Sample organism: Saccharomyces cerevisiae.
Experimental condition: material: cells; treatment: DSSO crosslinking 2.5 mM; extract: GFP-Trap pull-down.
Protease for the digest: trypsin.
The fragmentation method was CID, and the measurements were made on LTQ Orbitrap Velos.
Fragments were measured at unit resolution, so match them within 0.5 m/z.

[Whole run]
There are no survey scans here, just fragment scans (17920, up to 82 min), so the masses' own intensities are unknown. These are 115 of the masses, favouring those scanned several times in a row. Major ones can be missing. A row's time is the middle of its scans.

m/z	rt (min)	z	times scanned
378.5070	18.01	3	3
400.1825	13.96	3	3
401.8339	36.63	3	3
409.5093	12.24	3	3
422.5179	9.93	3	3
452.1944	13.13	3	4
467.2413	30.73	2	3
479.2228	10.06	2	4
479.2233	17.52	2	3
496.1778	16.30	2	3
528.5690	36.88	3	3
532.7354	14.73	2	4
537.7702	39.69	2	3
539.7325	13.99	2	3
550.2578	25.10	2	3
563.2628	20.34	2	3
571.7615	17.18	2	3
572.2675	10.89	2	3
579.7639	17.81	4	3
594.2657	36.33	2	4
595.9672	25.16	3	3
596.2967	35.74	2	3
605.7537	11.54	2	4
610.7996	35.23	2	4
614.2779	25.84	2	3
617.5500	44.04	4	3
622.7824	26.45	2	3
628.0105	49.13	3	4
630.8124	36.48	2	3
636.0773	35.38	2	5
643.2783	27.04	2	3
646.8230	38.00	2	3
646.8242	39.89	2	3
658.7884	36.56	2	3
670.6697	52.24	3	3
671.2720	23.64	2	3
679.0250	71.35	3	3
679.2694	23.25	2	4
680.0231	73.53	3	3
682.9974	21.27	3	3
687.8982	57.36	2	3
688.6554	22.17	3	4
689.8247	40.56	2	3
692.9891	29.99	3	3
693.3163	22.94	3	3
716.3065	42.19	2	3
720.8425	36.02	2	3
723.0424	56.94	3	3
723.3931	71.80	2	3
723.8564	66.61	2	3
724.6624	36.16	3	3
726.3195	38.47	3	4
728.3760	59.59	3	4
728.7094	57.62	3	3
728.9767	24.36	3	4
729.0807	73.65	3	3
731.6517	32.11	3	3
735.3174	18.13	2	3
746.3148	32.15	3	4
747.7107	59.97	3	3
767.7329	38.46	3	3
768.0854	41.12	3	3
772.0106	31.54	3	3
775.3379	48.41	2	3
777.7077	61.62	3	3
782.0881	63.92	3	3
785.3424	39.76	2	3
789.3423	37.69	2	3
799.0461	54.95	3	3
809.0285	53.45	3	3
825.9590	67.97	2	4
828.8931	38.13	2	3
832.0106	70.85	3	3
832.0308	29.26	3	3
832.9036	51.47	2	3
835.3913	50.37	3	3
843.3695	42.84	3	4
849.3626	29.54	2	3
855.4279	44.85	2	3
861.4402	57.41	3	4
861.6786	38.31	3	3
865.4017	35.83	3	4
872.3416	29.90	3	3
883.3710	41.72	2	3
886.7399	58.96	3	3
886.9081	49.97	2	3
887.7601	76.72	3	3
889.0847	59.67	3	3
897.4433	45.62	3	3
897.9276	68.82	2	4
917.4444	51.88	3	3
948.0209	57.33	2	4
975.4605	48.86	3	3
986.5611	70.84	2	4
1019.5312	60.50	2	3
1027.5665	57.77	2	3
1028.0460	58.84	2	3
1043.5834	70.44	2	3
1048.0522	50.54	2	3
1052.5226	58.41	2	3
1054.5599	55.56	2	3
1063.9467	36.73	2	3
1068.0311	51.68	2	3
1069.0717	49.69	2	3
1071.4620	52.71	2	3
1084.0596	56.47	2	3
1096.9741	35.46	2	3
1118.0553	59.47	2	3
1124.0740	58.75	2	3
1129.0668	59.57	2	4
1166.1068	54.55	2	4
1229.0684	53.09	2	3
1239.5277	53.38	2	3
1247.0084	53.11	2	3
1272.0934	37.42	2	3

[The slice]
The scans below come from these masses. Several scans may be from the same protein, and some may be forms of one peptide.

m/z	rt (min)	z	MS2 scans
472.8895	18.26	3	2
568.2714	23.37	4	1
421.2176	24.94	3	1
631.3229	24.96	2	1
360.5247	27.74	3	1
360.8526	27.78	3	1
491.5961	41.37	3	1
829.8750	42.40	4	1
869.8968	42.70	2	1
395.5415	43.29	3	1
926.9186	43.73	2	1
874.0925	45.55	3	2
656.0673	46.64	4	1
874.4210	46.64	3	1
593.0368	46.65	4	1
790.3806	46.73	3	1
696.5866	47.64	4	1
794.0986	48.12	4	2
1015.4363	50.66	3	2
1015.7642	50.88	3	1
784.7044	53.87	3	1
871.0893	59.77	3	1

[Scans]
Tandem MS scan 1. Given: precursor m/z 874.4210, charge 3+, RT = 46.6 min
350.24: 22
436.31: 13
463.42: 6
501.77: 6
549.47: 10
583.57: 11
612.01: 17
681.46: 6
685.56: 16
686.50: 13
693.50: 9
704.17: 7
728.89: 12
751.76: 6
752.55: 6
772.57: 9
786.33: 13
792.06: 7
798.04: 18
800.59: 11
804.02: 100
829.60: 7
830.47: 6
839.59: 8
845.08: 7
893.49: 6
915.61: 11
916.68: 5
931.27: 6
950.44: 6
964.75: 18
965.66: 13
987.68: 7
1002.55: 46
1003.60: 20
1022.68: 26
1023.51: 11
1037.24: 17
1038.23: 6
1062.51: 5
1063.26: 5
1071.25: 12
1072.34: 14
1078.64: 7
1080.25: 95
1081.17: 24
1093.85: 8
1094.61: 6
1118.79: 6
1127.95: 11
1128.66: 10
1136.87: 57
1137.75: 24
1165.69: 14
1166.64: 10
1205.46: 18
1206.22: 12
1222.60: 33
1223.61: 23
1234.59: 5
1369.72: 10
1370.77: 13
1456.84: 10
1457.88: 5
Possible identities:
1. VIHIN(+0.98)DSLANSSFGYSDNHISTTK - 85%
2. VIHINDSLAN(+0.98)SSFGYSDNHISTTK - 10%
Positional isomers that this scan does not fully resolve.
Fragment assignments (first sequence):
| m/z | ion |
|---|---|
| 436.31 | y(4) |
| 549.47 | y(5) |
| 686.50 | y(6) |
| 800.59 | y(7) |
| 915.61 | y(8) |
| 1002.55 | y(9) |
| 501.77 | y(9)^2 |
| 1222.60 | y(11) |
| 612.01 | y(11)^2 |
| 1369.72 | y(12) |
| 685.56 | y(12)^2 |
| 772.57 | y(14)^2 |
| 829.60 | y(15)^2 |
| 1022.68 | y(19)^2 |
| 1080.25 | y(20)^2 |
| 1136.87 | y(21)^2 |
| 1205.46 | y(22)^2 |
| 804.02 | y(22)^3 |
| 350.24 | b(3) |
| 463.42 | b(4) |
| 693.50 | b(6) |
| 893.49 | b(8) |
| 1078.64 | b(10) |
| 1037.24 | b(19)^2 |
| 1093.85 | b(20)^2 |
| 1071.25 | y(20)-18^2 |
| 1234.59 | b(12)-18 |
| 845.08 | b(16)-18^2 |
| 583.57 | b(11)^2 or y(10)^2 |
| 728.89 | y(13)^2 or b(14)^2 |
| 1165.69 | b(11) or y(10) |
| 1456.84 | b(14) or y(13) |
| 916.68 | y(8) iso1 |
| 1003.60 | y(9) iso1 |
| 1223.61 | y(11) iso1 |

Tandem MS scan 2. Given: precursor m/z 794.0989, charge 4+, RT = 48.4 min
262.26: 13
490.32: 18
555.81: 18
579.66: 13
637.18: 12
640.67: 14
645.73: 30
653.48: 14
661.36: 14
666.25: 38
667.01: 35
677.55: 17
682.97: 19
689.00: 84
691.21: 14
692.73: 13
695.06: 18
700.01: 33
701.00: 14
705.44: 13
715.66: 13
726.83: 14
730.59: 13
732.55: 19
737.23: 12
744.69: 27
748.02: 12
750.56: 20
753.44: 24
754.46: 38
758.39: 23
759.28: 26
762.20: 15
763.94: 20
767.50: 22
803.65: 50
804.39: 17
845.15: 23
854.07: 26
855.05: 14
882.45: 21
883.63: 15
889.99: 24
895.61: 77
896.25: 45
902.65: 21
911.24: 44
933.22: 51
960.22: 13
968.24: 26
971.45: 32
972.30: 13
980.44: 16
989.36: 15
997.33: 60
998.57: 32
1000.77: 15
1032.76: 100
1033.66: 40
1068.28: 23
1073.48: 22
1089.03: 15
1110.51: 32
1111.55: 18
Possible identities:
1. KGPESFEMN(+0.98)HYNAVTNNELDDNYLDSR - 60%
2. KGPESFEMNHYN(+0.98)AVTNNELDDNYLDSR - 10%
Positional isomers that this scan does not fully resolve.
Fragment assignments (first sequence):
| m/z | ion |
|---|---|
| 262.26 | y(2) |
| 490.32 | y(4) |
| 653.48 | y(5) |
| 767.50 | y(6) |
| 882.45 | y(7) |
| 997.33 | y(8) |
| 1110.51 | y(9) |
| 555.81 | y(9)^2 |
| 677.55 | y(11)^2 |
| 579.66 | b(10)^2 |
| 661.36 | b(11)^2 |
| 803.65 | b(14)^2 |
| 854.07 | b(15)^2 |
| 911.24 | b(16)^2 |
| 968.24 | b(17)^2 |
| 645.73 | b(17)^3 |
| 1032.76 | b(18)^2 |
| 689.00 | b(18)^3 |
| 1089.03 | b(19)^2 |
| 895.61 | b(23)^3 |
| 933.22 | b(24)^3 |
| 971.45 | b(25)^3 |
| 980.44 | y(8)-17 |
| 758.39 | b(7)-17 |
| 883.63 | y(7) iso1 |
| 1111.55 | y(9) iso1 |

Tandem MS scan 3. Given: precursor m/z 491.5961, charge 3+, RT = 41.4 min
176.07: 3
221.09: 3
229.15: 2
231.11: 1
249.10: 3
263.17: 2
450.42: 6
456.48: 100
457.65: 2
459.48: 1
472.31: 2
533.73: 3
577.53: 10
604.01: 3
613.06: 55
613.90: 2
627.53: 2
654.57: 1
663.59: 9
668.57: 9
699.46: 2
Possible identities:
1. FTASTFTAIKTER - 90%
Fragment assignments:
| m/z | ion |
|---|---|
| 533.73 | y(9)^2 |
| 577.53 | y(10)^2 |
| 613.06 | y(11)^2 |
| 663.59 | y(12)^2 |
| 249.10 | b(2) |
| 604.01 | y(11)-18^2 |
| 221.09 | a(2) |

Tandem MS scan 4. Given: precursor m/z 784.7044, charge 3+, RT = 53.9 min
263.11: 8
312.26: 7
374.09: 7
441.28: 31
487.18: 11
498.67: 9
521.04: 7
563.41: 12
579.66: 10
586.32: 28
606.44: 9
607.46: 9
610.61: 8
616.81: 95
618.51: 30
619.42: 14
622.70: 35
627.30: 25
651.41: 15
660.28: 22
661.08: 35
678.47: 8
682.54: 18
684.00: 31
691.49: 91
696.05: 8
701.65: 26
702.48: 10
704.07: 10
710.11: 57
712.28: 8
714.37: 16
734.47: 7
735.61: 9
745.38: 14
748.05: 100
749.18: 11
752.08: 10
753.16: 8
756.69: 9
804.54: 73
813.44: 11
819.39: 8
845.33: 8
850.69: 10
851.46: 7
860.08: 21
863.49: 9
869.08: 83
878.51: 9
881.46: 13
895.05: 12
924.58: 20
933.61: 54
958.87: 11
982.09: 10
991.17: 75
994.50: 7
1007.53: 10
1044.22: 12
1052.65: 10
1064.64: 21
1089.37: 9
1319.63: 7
Possible identities:
1. (-17.03)-QIFDEELIKQEDEEYRER - 99%
Fragment assignments:
| m/z | ion |
|---|---|
| 312.26 | y(4)^2 |
| 881.46 | y(6) |
| 441.28 | y(6)^2 |
| 563.41 | y(8)^2 |
| 627.30 | y(9)^2 |
| 691.49 | y(10)^2 |
| 748.05 | y(11)^2 |
| 804.54 | y(12)^2 |
| 869.08 | y(13)^2 |
| 933.61 | y(14)^2 |
| 622.70 | y(14)^3 |
| 991.17 | y(15)^2 |
| 661.08 | y(15)^3 |
| 1064.64 | y(16)^2 |
| 710.11 | y(16)^3 |
| 487.18 | b(4) |
| 745.38 | b(6) |
| 684.00 | b(16)^3 |
| 1089.37 | b(17)^2 |
| 734.47 | y(5)-18 |
| 863.49 | y(6)-18 |
| 682.54 | y(10)-18^2 |
| 860.08 | y(13)-18^2 |
| 924.58 | y(14)-18^2 |
| 982.09 | y(15)-18^2 |

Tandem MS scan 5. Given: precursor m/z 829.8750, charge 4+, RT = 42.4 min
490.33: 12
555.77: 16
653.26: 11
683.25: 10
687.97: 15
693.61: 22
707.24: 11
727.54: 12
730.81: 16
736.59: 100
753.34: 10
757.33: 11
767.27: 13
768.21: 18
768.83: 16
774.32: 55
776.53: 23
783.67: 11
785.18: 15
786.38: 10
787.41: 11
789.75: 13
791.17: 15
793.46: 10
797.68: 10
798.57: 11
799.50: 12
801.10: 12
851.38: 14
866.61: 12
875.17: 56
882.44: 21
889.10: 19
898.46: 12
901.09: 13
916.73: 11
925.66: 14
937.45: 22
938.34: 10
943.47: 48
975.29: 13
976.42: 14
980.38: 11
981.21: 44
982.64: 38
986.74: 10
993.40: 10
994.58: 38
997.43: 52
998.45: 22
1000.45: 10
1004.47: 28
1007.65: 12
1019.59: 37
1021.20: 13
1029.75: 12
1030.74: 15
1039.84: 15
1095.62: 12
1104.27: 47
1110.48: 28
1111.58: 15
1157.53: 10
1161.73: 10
Possible identities:
1. KKGPESFEM(+15.99)NHYNAVTNNELDDNYLDSR - 98%
Fragment assignments:
| m/z | ion |
|---|---|
| 490.33 | y(4) |
| 653.26 | y(5) |
| 767.27 | y(6) |
| 882.44 | y(7) |
| 997.43 | y(8) |
| 1110.48 | y(9) |
| 774.32 | b(7) |
| 875.17 | b(15)^2 |
| 925.66 | b(16)^2 |
| 982.64 | b(17)^2 |
| 1104.27 | b(19)^2 |
| 736.59 | b(19)^3 |
| 943.47 | b(24)^3 |
| 981.21 | b(25)^3 |
| 757.33 | b(7)-17 |
| 998.45 | y(8) iso1 |
| 1111.58 | y(9) iso1 |

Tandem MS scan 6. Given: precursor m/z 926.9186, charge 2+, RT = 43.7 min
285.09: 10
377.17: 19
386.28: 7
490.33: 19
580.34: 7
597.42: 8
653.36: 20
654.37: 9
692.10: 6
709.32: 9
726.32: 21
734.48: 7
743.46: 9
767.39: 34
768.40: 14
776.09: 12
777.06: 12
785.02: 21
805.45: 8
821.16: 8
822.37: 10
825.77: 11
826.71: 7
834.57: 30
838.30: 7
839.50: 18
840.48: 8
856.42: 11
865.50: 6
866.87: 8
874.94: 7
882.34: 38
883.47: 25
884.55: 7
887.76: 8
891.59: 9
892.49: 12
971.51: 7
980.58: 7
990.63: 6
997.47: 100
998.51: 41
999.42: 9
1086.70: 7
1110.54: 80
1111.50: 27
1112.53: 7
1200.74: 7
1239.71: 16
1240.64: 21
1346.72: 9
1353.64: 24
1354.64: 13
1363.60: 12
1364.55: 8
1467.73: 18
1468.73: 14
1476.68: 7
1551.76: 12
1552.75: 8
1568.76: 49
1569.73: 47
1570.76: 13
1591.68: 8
Relative to scan 5, the neutral mass is about 1463.65 Da lighter. Shared peaks include scan 5's y(4), y(5), y(6), y(7), y(8) and y(9).
Possible identities:
1. NAVTNNELDDNYLDSR - 99%
Fragment assignments:
| m/z | ion |
|---|---|
| 377.17 | y(3) |
| 490.33 | y(4) |
| 653.36 | y(5) |
| 767.39 | y(6) |
| 882.34 | y(7) |
| 997.47 | y(8) |
| 1110.54 | y(9) |
| 1239.71 | y(10) |
| 1353.64 | y(11) |
| 1467.73 | y(12) |
| 734.48 | y(12)^2 |
| 1568.76 | y(13) |
| 785.02 | y(13)^2 |
| 834.57 | y(14)^2 |
| 285.09 | b(3) |
| 386.28 | b(4) |
| 743.46 | b(7) |
| 856.42 | b(8) |
| 971.51 | b(9) |
| 1086.70 | b(10) |
| 1200.74 | b(11) |
| 1363.60 | b(12) |
| 1476.68 | b(13) |
| 1591.68 | b(14) |
| 865.50 | y(7)-17 |
| 980.58 | y(8)-17 |
| 1551.76 | y(13)-17 |
| 776.09 | y(13)-18^2 |
| 597.42 | b(6)-17 |
| 726.32 | b(7)-17 |
| 839.50 | b(8)-17 |
| 654.37 | y(5) iso1 |
| 768.40 | y(6) iso1 |
| 840.48 | b(8)-17 iso1 |
| 883.47 | y(7) iso1 |
| 998.51 | y(8) iso1 |
| 1111.50 | y(9) iso1 |
| 1354.64 | y(11) iso1 |
| 1364.55 | b(12) iso1 |
| 1468.73 | y(12) iso1 |
| 1552.75 | y(13)-17 iso1 |
| 1569.73 | y(13) iso1 |

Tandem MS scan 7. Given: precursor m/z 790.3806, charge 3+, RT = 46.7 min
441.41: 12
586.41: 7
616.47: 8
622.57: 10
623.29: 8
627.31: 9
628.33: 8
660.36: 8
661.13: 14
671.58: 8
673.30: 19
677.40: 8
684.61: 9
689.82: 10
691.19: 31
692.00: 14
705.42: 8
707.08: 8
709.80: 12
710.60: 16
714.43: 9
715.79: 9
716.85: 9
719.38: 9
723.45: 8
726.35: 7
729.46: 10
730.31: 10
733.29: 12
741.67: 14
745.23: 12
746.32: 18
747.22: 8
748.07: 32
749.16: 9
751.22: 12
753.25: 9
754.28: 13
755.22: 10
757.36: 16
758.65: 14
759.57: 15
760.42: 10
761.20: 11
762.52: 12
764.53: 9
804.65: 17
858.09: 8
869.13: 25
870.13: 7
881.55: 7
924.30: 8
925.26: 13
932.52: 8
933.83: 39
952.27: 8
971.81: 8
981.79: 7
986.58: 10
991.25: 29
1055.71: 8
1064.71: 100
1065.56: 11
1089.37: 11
Against scan 4, this peptide measures about 17.03 Da heavier. Recurring here: that scan's y(9)^2, y(10)^2, y(11)^2, y(12)^2, y(13)^2, y(14)^2, y(15)^2 and y(16)^2. Shifted by that mass: that scan's b(6) to 762.52.
Possible identities:
1. QIFDEELIKQEDEEYRER - 99%
Fragment assignments:
| m/z | ion |
|---|---|
| 623.29 | y(4) |
| 881.55 | y(6) |
| 441.41 | y(6)^2 |
| 627.31 | y(9)^2 |
| 691.19 | y(10)^2 |
| 748.07 | y(11)^2 |
| 804.65 | y(12)^2 |
| 869.13 | y(13)^2 |
| 933.83 | y(14)^2 |
| 991.25 | y(15)^2 |
| 1064.71 | y(16)^2 |
| 762.52 | b(6) |
| 1055.71 | y(16)-18^2 |
| 745.23 | b(12)^2 or b(6)-17 |

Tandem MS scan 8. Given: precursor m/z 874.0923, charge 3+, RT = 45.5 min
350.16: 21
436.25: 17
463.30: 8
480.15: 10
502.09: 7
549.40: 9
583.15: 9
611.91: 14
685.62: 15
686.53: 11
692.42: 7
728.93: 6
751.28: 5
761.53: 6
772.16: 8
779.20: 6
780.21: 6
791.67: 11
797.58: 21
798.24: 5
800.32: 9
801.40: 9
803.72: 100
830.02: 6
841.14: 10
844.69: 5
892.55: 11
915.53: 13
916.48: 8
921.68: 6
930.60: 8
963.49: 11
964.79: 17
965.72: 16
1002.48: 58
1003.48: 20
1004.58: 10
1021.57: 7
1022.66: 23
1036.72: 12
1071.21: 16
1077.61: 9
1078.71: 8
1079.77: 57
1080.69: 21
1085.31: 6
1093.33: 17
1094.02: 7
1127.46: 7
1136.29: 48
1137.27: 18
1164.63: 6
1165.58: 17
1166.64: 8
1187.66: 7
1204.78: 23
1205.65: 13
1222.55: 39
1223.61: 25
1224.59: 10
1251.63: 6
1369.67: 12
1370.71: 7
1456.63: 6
Compared with scan 1, this peptide measures about 0.99 Da lighter. Shared peaks include scan 1's y(8), y(9), y(11), y(11)^2, y(12), y(19)^2, y(20)^2 and y(22)^3.
Possible identities:
1. VIHINDSLANSSFGYSDNHISTTK - 99%
Fragment assignments:
| m/z | ion |
|---|---|
| 436.25 | y(4) |
| 800.32 | y(7) |
| 915.53 | y(8) |
| 1002.48 | y(9) |
| 1165.58 | y(10) |
| 1222.55 | y(11) |
| 611.91 | y(11)^2 |
| 1369.67 | y(12) |
| 1456.63 | y(13) |
| 921.68 | y(17)^2 |
| 964.79 | y(18)^2 |
| 1022.66 | y(19)^2 |
| 1079.77 | y(20)^2 |
| 1136.29 | y(21)^2 |
| 1204.78 | y(22)^2 |
| 803.72 | y(22)^3 |
| 841.14 | y(23)^3 |
| 350.16 | b(3) |
| 463.30 | b(4) |
| 692.42 | b(6) |
| 892.55 | b(8) |
| 963.49 | b(9) |
| 1077.61 | b(10) |
| 1164.63 | b(11) |
| 1251.63 | b(12) |
| 1036.72 | b(19)^2 |
| 1093.33 | b(20)^2 |
| 761.53 | b(7)-18 |
| 549.40 | y(5) or a(5) |
| 583.15 | b(11)^2 or y(10)^2 |
| 916.48 | y(8) iso1 |
| 1003.48 | y(9) iso1 |
| 1166.64 | y(10) iso1 |
| 1223.61 | y(11) iso1 |
| 1370.71 | y(12) iso1 |

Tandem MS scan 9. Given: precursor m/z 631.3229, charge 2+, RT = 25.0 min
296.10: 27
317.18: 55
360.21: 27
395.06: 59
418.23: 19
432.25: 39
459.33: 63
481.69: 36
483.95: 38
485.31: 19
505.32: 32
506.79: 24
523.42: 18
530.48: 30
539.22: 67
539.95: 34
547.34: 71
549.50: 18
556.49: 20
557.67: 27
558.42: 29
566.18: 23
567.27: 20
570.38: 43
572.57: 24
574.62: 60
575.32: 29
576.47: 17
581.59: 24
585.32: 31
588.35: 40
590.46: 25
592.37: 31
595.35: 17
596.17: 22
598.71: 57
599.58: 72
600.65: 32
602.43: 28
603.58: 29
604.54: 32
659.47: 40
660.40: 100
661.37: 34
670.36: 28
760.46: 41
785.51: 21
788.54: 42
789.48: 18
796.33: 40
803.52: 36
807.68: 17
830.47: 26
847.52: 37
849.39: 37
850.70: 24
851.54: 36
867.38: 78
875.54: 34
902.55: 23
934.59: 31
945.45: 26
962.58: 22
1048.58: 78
Possible identities:
1. LADSSKLDDAAR - 99%
Fragment assignments:
| m/z | ion |
|---|---|
| 317.18 | y(3) |
| 432.25 | y(4) |
| 547.34 | y(5) |
| 660.40 | y(6) |
| 788.54 | y(7) |
| 395.06 | y(7)^2 |
| 875.54 | y(8) |
| 962.58 | y(9) |
| 539.22 | y(10)^2 |
| 602.43 | b(6) |
| 830.47 | b(8) |
| 945.45 | b(9) |
| 661.37 | y(6) iso1 |
| 789.48 | y(7) iso1 |

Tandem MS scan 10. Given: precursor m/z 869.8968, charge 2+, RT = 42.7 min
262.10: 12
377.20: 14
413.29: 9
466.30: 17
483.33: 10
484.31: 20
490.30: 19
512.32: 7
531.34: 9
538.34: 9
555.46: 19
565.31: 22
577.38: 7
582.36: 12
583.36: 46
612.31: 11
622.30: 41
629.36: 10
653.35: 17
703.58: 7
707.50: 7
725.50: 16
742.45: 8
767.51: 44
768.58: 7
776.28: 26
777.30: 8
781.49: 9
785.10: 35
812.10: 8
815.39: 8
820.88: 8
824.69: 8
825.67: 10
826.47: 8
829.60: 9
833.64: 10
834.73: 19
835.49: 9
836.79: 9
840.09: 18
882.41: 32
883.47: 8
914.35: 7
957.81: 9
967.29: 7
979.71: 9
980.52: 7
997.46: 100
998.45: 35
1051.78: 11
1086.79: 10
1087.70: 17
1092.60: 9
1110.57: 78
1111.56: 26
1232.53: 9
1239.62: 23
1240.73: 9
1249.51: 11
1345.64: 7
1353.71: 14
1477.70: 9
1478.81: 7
Against scan 6, this peptide measures about 114.04 Da lighter. Recurring here: scan 6's y(5), y(6), y(7), y(8), y(9), y(10), y(11) and y(13)^2. Shifted by that mass: that scan's b(7) to 629.36 (b(6) here), b(8) to 742.45 (b(7) here), b(12) to 1249.51 (b(11) here), b(14) to 1477.70 (b(13) here).
Possible identities:
1. AVTNNELDDNYLDSR - 99%
Fragment assignments:
| m/z | ion |
|---|---|
| 262.10 | y(2) |
| 377.20 | y(3) |
| 490.30 | y(4) |
| 653.35 | y(5) |
| 767.51 | y(6) |
| 882.41 | y(7) |
| 997.46 | y(8) |
| 1110.57 | y(9) |
| 1239.62 | y(10) |
| 1353.71 | y(11) |
| 785.10 | y(13)^2 |
| 629.36 | b(6) |
| 742.45 | b(7) |
| 1249.51 | b(11) |
| 1477.70 | b(13) |
| 483.33 | b(5)-17 |
| 612.31 | b(6)-17 |
| 1232.53 | b(11)-17 |
| 1345.64 | b(12)-17 |
| 725.50 | y(12)-18^2 or b(7)-17 |
| 768.58 | y(6) iso1 |
| 883.47 | y(7) iso1 |
| 998.45 | y(8) iso1 |
| 1111.56 | y(9) iso1 |
| 1240.73 | y(10) iso1 |
| 1478.81 | b(13) iso1 |

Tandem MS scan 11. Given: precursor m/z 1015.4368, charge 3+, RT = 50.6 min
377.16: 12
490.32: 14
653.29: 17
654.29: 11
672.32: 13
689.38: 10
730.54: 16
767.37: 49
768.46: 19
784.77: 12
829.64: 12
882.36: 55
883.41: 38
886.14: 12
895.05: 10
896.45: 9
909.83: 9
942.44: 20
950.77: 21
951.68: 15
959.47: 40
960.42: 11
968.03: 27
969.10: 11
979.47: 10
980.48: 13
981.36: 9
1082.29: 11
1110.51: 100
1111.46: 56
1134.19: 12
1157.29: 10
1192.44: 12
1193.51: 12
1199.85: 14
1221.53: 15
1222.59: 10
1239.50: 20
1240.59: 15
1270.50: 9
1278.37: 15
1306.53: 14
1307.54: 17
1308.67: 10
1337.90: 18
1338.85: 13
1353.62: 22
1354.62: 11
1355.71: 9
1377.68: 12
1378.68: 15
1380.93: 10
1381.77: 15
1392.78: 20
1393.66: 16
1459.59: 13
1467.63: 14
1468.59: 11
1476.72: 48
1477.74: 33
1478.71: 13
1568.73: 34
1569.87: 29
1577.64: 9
Compared with scan 6, the neutral mass is about 1191.47 Da heavier. The peaks in common include scan 6's y(6), y(7), y(9), y(10), y(11), y(12), y(13) and y(13)^2. Moved by the same mass: scan 6's b(3) to 1476.72 (b(13) here), b(4) to 1577.64 (b(14) here).
Possible identities:
1. GPESFEMNHYNAVTNNELDDNYLDSR - 99%
Fragment assignments:
| m/z | ion |
|---|---|
| 377.16 | y(3) |
| 490.32 | y(4) |
| 653.29 | y(5) |
| 767.37 | y(6) |
| 882.36 | y(7) |
| 1110.51 | y(9) |
| 1239.50 | y(10) |
| 1353.62 | y(11) |
| 1467.63 | y(12) |
| 1568.73 | y(13) |
| 784.77 | y(13)^2 |
| 1134.19 | y(19)^2 |
| 1199.85 | y(20)^2 |
| 1337.90 | y(22)^2 |
| 1192.44 | b(10) |
| 1306.53 | b(11) |
| 1377.68 | b(12) |
| 689.38 | b(12)^2 |
| 1476.72 | b(13) |
| 1577.64 | b(14) |
| 968.03 | b(17)^2 |
| 1082.29 | b(19)^2 |
| 1278.37 | b(22)^2 |
| 1221.53 | y(10)-18 |
| 768.46 | y(6) iso1 |
| 883.41 | y(7) iso1 |
| 1111.46 | y(9) iso1 |
| 1222.59 | y(10)-18 iso1 |
| 1240.59 | y(10) iso1 |
| 1354.62 | y(11) iso1 |
| 1468.59 | y(12) iso1 |
| 1477.74 | b(13) iso1 |
| 1569.87 | y(13) iso1 |

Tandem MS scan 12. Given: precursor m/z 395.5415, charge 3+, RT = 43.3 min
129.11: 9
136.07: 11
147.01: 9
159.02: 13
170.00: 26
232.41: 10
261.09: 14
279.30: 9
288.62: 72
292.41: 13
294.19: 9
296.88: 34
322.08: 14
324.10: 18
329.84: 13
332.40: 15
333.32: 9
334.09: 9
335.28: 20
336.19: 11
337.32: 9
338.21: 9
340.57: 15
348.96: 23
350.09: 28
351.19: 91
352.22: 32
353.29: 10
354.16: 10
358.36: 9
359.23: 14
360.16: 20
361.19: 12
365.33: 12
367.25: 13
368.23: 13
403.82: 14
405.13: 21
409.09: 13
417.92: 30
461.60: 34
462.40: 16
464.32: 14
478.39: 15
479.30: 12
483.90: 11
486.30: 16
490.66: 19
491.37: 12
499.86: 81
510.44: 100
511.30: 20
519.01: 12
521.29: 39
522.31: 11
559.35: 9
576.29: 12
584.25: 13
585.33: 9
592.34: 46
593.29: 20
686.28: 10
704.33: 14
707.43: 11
Possible identities:
1. WYKN(+0.98)AGLGFK - 98%
Fragment assignments:
| m/z | ion |
|---|---|
| 294.19 | y(2) |
| 351.19 | y(3) |
| 464.32 | y(4) |
| 521.29 | y(5) |
| 261.09 | y(5)^2 |
| 592.34 | y(6) |
| 296.88 | y(6)^2 |
| 707.43 | y(7) |
| 354.16 | y(7)^2 |
| 499.86 | y(9)^2 |
| 350.09 | b(2) |
| 417.92 | b(7)^2 |
| 129.11 | y(1)-18 |
| 136.07 | imm Y |
| 352.22 | y(3) iso1 |
| 522.31 | y(5) iso1 |

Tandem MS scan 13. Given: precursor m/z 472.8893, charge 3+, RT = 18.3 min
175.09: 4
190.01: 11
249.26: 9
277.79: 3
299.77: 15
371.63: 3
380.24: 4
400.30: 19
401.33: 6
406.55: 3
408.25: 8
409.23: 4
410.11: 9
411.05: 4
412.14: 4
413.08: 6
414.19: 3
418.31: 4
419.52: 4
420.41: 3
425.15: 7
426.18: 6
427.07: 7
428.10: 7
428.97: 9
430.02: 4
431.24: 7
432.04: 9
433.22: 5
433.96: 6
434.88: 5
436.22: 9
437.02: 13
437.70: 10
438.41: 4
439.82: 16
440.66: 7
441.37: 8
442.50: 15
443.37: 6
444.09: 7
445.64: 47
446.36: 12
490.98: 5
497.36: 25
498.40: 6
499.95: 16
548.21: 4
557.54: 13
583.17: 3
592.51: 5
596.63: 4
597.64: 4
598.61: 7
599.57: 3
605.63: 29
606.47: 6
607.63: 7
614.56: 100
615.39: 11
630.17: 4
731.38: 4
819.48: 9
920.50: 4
Possible identities:
1. (+42.01)-M(+15.99)NDDRETPPKR - 99%
Fragment assignments:
| m/z | ion |
|---|---|
| 175.09 | y(1) |
| 400.30 | y(3) |
| 497.36 | y(4) |
| 249.26 | y(4)^2 |
| 299.77 | y(5)^2 |
| 442.50 | y(7)^2 |
| 499.95 | y(8)^2 |
| 557.54 | y(9)^2 |
| 614.56 | y(10)^2 |
| 190.01 | b(1) |
| 819.48 | b(6) |
| 920.50 | b(7) |
| 410.11 | b(6)^2 or y(10)^3 |
| 401.33 | y(3) iso1 |
| 498.40 | y(4) iso1 |

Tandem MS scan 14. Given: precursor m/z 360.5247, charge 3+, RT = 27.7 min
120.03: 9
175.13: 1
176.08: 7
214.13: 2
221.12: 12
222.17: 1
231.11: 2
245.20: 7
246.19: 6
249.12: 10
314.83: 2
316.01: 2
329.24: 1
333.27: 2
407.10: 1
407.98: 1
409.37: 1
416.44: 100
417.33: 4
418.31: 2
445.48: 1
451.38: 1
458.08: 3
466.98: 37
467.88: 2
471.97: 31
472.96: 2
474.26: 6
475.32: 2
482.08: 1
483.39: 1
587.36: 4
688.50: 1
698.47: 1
Possible identities:
1. FTISRDNAR - 99%
Fragment assignments:
| m/z | ion |
|---|---|
| 416.44 | y(7)^2 |
| 466.98 | y(8)^2 |
| 249.12 | b(2) |
| 587.36 | b(5)-18 |
| 221.12 | a(2) |
| 120.03 | imm F |

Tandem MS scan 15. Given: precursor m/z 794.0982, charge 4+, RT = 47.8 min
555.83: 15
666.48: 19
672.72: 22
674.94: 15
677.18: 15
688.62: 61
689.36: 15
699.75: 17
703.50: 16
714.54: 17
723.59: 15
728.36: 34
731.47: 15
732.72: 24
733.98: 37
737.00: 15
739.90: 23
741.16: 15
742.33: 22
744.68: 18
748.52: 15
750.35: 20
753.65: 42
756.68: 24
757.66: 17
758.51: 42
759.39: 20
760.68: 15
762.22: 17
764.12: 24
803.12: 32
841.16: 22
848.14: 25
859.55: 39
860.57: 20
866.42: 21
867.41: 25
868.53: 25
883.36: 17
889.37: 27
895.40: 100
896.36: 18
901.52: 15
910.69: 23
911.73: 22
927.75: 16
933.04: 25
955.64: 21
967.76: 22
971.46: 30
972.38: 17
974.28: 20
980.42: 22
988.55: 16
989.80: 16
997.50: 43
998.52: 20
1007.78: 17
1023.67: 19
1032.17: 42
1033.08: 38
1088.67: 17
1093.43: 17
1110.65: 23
Possible identities:
1. KGPESFEMNHYN(+0.98)AVTNNELDDNYLDSR - 15%
2. KGPESFEMN(+0.98)HYNAVTNNELDDNYLDSR - 15%
3. KGPESFEMNHYNAVTN(+0.98)NELDDNYLDSR - 10%
4. KGPESFEMNHYNAVTNNELDDN(+0.98)YLDSR - 5%
Positional isomers that this scan does not fully resolve.
Fragment assignments (first sequence):
| m/z | ion |
|---|---|
| 997.50 | y(8) |
| 1110.65 | y(9) |
| 753.65 | b(13)^2 |
| 895.40 | b(23)^3 |
| 971.46 | b(25)^3 |
| 803.12 | b(21)^3 or b(14)^2 |
| 998.52 | y(8) iso1 |

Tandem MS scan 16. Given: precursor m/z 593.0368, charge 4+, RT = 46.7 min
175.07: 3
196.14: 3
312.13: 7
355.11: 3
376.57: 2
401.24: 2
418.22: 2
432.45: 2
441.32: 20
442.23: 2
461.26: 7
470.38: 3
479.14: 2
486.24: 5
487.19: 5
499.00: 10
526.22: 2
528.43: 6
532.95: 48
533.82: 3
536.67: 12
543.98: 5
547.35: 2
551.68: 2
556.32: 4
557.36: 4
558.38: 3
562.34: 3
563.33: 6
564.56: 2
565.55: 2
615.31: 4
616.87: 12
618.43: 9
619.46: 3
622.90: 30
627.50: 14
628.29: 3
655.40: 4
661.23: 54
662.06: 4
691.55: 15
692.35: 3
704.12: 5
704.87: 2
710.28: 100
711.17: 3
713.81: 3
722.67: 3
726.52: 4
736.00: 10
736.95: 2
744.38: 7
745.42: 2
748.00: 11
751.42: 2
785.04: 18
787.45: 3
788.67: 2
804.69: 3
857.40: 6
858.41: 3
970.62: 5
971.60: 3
Same neutral mass as scan 7, at another charge and at about the same time. The peaks in common include that scan's y(6)^2, y(9)^2 and y(10)^2.
Possible identities:
1. QIFDEELIKQEDEEYRER - 99%
Fragment assignments:
| m/z | ion |
|---|---|
| 175.07 | y(1) |
| 441.32 | y(6)^2 |
| 627.50 | y(9)^2 |
| 691.55 | y(10)^2 |
| 536.67 | y(12)^3 |
| 661.23 | y(15)^3 |
| 710.28 | y(16)^3 |
| 618.43 | y(9)-18^2 |
| 616.87 | y(14)-18^3 |
| 486.24 | b(4)-18 |
| 615.31 | b(5)-18 |
| 857.40 | b(7)-18 |
| 736.00 | b(12)-18^2 |
| 499.00 | y(7)^2 or y(11)^3 |
| 622.90 | b(10)^2 or y(14)^3 |
| 748.00 | y(11)^2 or y(17)^3 |

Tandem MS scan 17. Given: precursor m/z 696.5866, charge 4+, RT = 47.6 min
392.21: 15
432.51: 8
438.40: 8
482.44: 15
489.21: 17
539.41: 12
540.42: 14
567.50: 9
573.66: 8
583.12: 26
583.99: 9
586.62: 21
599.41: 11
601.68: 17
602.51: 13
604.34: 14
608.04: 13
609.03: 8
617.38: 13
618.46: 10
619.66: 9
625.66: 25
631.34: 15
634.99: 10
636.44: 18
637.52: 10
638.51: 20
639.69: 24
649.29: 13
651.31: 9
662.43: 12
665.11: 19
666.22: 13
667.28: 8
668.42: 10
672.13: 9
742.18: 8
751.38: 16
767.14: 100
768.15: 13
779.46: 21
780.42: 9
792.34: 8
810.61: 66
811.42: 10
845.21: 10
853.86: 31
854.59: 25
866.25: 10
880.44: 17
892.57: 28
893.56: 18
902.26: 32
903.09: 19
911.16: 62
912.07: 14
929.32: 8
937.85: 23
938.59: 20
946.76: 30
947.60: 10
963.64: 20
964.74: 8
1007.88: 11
Possible identities:
1. VIHINDSLANSSFGYSDNHISTTKY - 75%
Fragment assignments:
| m/z | ion |
|---|---|
| 599.41 | y(5) |
| 767.14 | y(13)^2 |
| 810.61 | y(14)^2 |
| 946.76 | y(17)^2 |
| 779.46 | b(7) |
| 892.57 | b(8) |
| 482.44 | b(9)^2 or y(8)^2 |
| 853.86 | y(15)^2 or b(16)^2 |
| 902.26 | b(17)-18^2 or y(16)-18^2 |
| 911.16 | y(16)^2 or b(17)^2 |
| 963.64 | y(8) or b(9) |
| 780.42 | b(7) iso1 |
| 893.56 | b(8) iso1 |

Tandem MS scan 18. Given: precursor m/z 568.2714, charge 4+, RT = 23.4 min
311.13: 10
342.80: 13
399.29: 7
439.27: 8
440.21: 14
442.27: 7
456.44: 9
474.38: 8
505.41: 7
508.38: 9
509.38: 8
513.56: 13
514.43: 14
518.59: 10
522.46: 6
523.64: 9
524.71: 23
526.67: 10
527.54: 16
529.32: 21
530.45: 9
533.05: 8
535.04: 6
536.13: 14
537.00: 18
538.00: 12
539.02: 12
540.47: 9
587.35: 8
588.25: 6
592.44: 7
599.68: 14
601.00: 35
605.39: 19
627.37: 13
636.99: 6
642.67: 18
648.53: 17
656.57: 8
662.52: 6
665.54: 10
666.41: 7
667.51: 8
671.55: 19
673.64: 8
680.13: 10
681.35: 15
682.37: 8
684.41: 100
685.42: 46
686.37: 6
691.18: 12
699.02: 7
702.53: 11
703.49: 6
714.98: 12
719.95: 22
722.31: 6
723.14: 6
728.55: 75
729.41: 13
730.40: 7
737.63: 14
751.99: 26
Possible identities:
1. QAQELEKNESSDNIGANTGHK - 99%
Fragment assignments:
| m/z | ion |
|---|---|
| 442.27 | y(4) |
| 627.37 | y(6) |
| 684.41 | y(7) |
| 399.29 | y(8)^2 |
| 601.00 | y(12)^2 |
| 665.54 | y(13)^2 |
| 722.31 | y(14)^2 |
| 737.63 | b(13)^2 |
| 681.35 | b(6)-18 |
| 728.55 | b(13)-18^2 |
| 682.37 | b(6)-18 iso1 |
| 685.42 | y(7) iso1 |

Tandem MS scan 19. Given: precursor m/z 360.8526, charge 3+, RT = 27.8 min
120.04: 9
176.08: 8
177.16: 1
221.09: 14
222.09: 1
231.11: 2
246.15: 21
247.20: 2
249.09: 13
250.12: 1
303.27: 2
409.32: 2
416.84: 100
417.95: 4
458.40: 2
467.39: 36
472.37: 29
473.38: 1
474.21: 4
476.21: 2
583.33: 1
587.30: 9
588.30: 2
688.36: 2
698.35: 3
Relative to scan 14, this peptide measures about 0.98 Da heavier. Shared peaks include that scan's b(2), y(7)^2 and y(8)^2.
Possible identities:
1. FTISRDN(+0.98)AR - 95%
Fragment assignments:
| m/z | ion |
|---|---|
| 246.15 | y(2) |
| 476.21 | y(4) |
| 416.84 | y(7)^2 |
| 467.39 | y(8)^2 |
| 249.09 | b(2) |
| 231.11 | b(2)-18 |
| 587.30 | b(5)-18 |
| 221.09 | a(2) |
| 120.04 | imm F |

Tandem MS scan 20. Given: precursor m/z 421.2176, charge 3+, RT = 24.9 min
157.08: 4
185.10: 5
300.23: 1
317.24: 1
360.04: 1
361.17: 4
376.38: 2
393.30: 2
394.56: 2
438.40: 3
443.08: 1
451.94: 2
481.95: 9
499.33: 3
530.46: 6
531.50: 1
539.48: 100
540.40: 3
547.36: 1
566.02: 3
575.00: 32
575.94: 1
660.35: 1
Possible identities:
1. LADSSKLDDAAR - 99%
Fragment assignments:
| m/z | ion |
|---|---|
| 660.35 | y(6) |
| 438.40 | y(8)^2 |
| 481.95 | y(9)^2 |
| 539.48 | y(10)^2 |
| 575.00 | y(11)^2 |
| 185.10 | b(2) |
| 566.02 | y(11)-18^2 |

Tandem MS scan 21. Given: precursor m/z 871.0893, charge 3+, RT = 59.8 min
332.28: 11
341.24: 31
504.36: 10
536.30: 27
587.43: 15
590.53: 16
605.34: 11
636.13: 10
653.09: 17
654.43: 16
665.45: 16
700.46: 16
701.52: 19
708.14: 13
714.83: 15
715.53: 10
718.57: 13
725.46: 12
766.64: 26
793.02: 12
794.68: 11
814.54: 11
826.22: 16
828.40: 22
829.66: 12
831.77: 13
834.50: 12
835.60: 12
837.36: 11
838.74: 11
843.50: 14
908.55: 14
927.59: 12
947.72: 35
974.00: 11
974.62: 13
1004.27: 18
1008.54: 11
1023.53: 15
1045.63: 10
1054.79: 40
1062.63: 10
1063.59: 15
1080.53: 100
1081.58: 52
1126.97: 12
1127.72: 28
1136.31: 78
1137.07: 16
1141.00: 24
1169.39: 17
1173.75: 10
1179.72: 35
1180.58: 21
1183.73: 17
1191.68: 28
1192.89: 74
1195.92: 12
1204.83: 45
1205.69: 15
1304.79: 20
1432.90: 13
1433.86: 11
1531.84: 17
Possible identities:
1. NLIYTLQTDELQVGDNEEGFGAGK - 99%
Fragment assignments:
| m/z | ion |
|---|---|
| 332.28 | y(4) |
| 536.30 | y(6) |
| 665.45 | y(7) |
| 908.55 | y(9) |
| 1023.53 | y(10) |
| 1080.53 | y(11) |
| 1179.72 | y(12) |
| 590.53 | y(12)^2 |
| 654.43 | y(13)^2 |
| 947.72 | y(18)^2 |
| 1004.27 | y(19)^2 |
| 1054.79 | y(20)^2 |
| 1136.31 | y(21)^2 |
| 1192.89 | y(22)^2 |
| 341.24 | b(3) |
| 504.36 | b(4) |
| 605.34 | b(5) |
| 718.57 | b(6) |
| 1062.63 | b(9) |
| 1191.68 | b(10) |
| 1304.79 | b(11) |
| 1432.90 | b(12) |
| 1531.84 | b(13) |
| 974.00 | b(17)^2 |
| 1169.39 | b(21)^2 |
| 1204.83 | b(22)^2 |
| 587.43 | b(5)-18 |
| 700.46 | b(6)-18 |
| 701.52 | b(6)-17 |
| 1173.75 | b(10)-18 |
| 708.14 | b(12)-18^2 |
| 843.50 | b(15)-18^2 |
| 766.64 | b(13)^2 or y(15)-18^2 |
| 1045.63 | b(9)-17 or y(20)-18^2 |
| 1081.58 | y(11) iso1 |
| 1180.58 | y(12) iso1 |
| 1433.86 | b(12) iso1 |

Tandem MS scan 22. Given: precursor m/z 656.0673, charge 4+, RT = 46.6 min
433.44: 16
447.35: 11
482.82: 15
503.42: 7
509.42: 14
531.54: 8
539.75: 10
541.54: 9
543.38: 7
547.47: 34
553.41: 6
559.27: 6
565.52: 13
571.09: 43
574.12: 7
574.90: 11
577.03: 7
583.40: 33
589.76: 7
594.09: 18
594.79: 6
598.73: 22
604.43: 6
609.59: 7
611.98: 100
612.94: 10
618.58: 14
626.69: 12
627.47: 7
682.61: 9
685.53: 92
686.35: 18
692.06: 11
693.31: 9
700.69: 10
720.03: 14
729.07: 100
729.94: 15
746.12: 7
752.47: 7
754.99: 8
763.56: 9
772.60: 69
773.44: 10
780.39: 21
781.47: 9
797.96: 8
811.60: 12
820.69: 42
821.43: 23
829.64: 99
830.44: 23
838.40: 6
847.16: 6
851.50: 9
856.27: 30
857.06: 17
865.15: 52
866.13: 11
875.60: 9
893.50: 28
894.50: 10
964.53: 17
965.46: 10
The same neutral mass as scan 1, in a different charge state and at about the same time. The peaks in common include scan 1's b(6), b(8), y(11)^2, y(12)^2, y(14)^2 and y(15)^2.
Possible identities:
1. VIHIN(+0.98)DSLANSSFGYSDNHISTTK - 85%
Fragment assignments:
| m/z | ion |
|---|---|
| 611.98 | y(11)^2 |
| 685.53 | y(12)^2 |
| 772.60 | y(14)^2 |
| 829.64 | y(15)^2 |
| 865.15 | y(16)^2 |
| 693.31 | b(6) |
| 780.39 | b(7) |
| 893.50 | b(8) |
| 447.35 | b(8)^2 |
| 964.53 | b(9) |
| 482.82 | b(9)^2 |
| 539.75 | b(10)^2 |
| 700.69 | b(13)^2 |
| 583.40 | b(11)^2 or y(10)^2 |
| 729.07 | y(13)^2 or b(14)^2 |
| 781.47 | b(7) iso1 |
| 894.50 | b(8) iso1 |
| 965.46 | b(9) iso1 |

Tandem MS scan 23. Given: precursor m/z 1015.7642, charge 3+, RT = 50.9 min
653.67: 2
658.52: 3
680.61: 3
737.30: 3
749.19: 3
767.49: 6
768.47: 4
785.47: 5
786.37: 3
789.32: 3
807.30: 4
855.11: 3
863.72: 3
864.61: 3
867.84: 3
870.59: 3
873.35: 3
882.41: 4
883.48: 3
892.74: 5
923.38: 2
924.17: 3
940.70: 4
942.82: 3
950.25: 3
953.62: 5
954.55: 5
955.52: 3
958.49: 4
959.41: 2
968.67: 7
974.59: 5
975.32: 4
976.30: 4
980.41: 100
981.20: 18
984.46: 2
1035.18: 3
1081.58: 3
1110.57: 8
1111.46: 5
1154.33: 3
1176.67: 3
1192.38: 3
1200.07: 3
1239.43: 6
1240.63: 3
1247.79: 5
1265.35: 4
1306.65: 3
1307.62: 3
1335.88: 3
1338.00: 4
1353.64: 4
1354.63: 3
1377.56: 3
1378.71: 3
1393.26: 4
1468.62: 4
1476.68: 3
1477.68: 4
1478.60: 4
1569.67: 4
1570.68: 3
Possible identities:
1. GPESFEMNHYNAVTNN(+0.98)ELDDNYLDSR - 40%
2. GPESFEMNHYNAVTN(+0.98)NELDDNYLDSR - 40%
3. GPESFEMNHYNAVTNNELDDN(+0.98)YLDSR - 15%
Positional isomers that this scan does not fully resolve.
Fragment assignments (first sequence):
| m/z | ion |
|---|---|
| 767.49 | y(6) |
| 882.41 | y(7) |
| 1110.57 | y(9) |
| 1468.62 | y(12) |
| 1569.67 | y(13) |
| 785.47 | y(13)^2 |
| 870.59 | y(15)^2 |
| 1200.07 | y(20)^2 |
| 1192.38 | b(10) |
| 1306.65 | b(11) |
| 1377.56 | b(12) |
| 1476.68 | b(13) |
| 980.41 | y(8)-17 |
| 1111.46 | y(9) iso1 |
| 1307.62 | b(11) iso1 |
| 1378.71 | b(12) iso1 |
| 1477.68 | b(13) iso1 |
| 1570.68 | y(13) iso1 |

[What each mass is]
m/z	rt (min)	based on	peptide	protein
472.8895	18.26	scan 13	(+42.01)-M(+15.99)NDDRETPPKR	DRS2
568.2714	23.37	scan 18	QAQELEKNESSDNIGANTGHK	AGP1
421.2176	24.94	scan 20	LADSSKLDDAAR	UGP1
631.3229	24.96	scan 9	LADSSKLDDAAR	UGP1
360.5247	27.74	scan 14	FTISRDNAR	-
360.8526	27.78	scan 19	FTISRDN(+0.98)AR	-
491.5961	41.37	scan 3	FTASTFTAIKTER	GSF2
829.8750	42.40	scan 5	KKGPESFEM(+15.99)NHYNAVTNNELDDNYLDSR	DRS2
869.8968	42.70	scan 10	AVTNNELDDNYLDSR	DRS2
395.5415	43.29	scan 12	WYKN(+0.98)AGLGFK	RPS11A
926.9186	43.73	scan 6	NAVTNNELDDNYLDSR	DRS2
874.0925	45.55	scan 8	VIHINDSLANSSFGYSDNHISTTK	DRS2
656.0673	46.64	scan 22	VIHIN(+0.98)DSLANSSFGYSDNHISTTK	DRS2
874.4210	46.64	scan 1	VIHIN(+0.98)DSLANSSFGYSDNHISTTK (site uncertain)	DRS2
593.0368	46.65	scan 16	QIFDEELIKQEDEEYRER	AGP1
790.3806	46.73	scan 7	QIFDEELIKQEDEEYRER	AGP1
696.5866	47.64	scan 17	VIHINDSLANSSFGYSDNHISTTKY (uncertain)	DRS2, if the peptide is right
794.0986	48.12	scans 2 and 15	KGPESFEMN(+0.98)HYNAVTNNELDDNYLDSR (uncertain)	DRS2, if the peptide is right
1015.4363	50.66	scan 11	GPESFEMNHYNAVTNNELDDNYLDSR	DRS2
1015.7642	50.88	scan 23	GPESFEMNHYNAVTNN(+0.98)ELDDNYLDSR (site uncertain)	DRS2
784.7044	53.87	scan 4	(-17.03)-QIFDEELIKQEDEEYRER	AGP1
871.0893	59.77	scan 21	NLIYTLQTDELQVGDNEEGFGAGK	PHO90

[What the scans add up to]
- Scans 1, 5, 6, 8, 10, 11, 13, 22 and 23: 6 peptides of Phospholipid-transporting ATPase DRS2 (DRS2, P39524). These scans cover residues 1-11, 128-155 and 184-207 of its 1355 residues. Scans 2, 15 and 17 may belong here too.
- Scans 4, 7, 16 and 18: 2 peptides of General amino acid permease AGP1 (AGP1, P25376). These scans cover residues 92-112 and 601-618 of its 633 residues.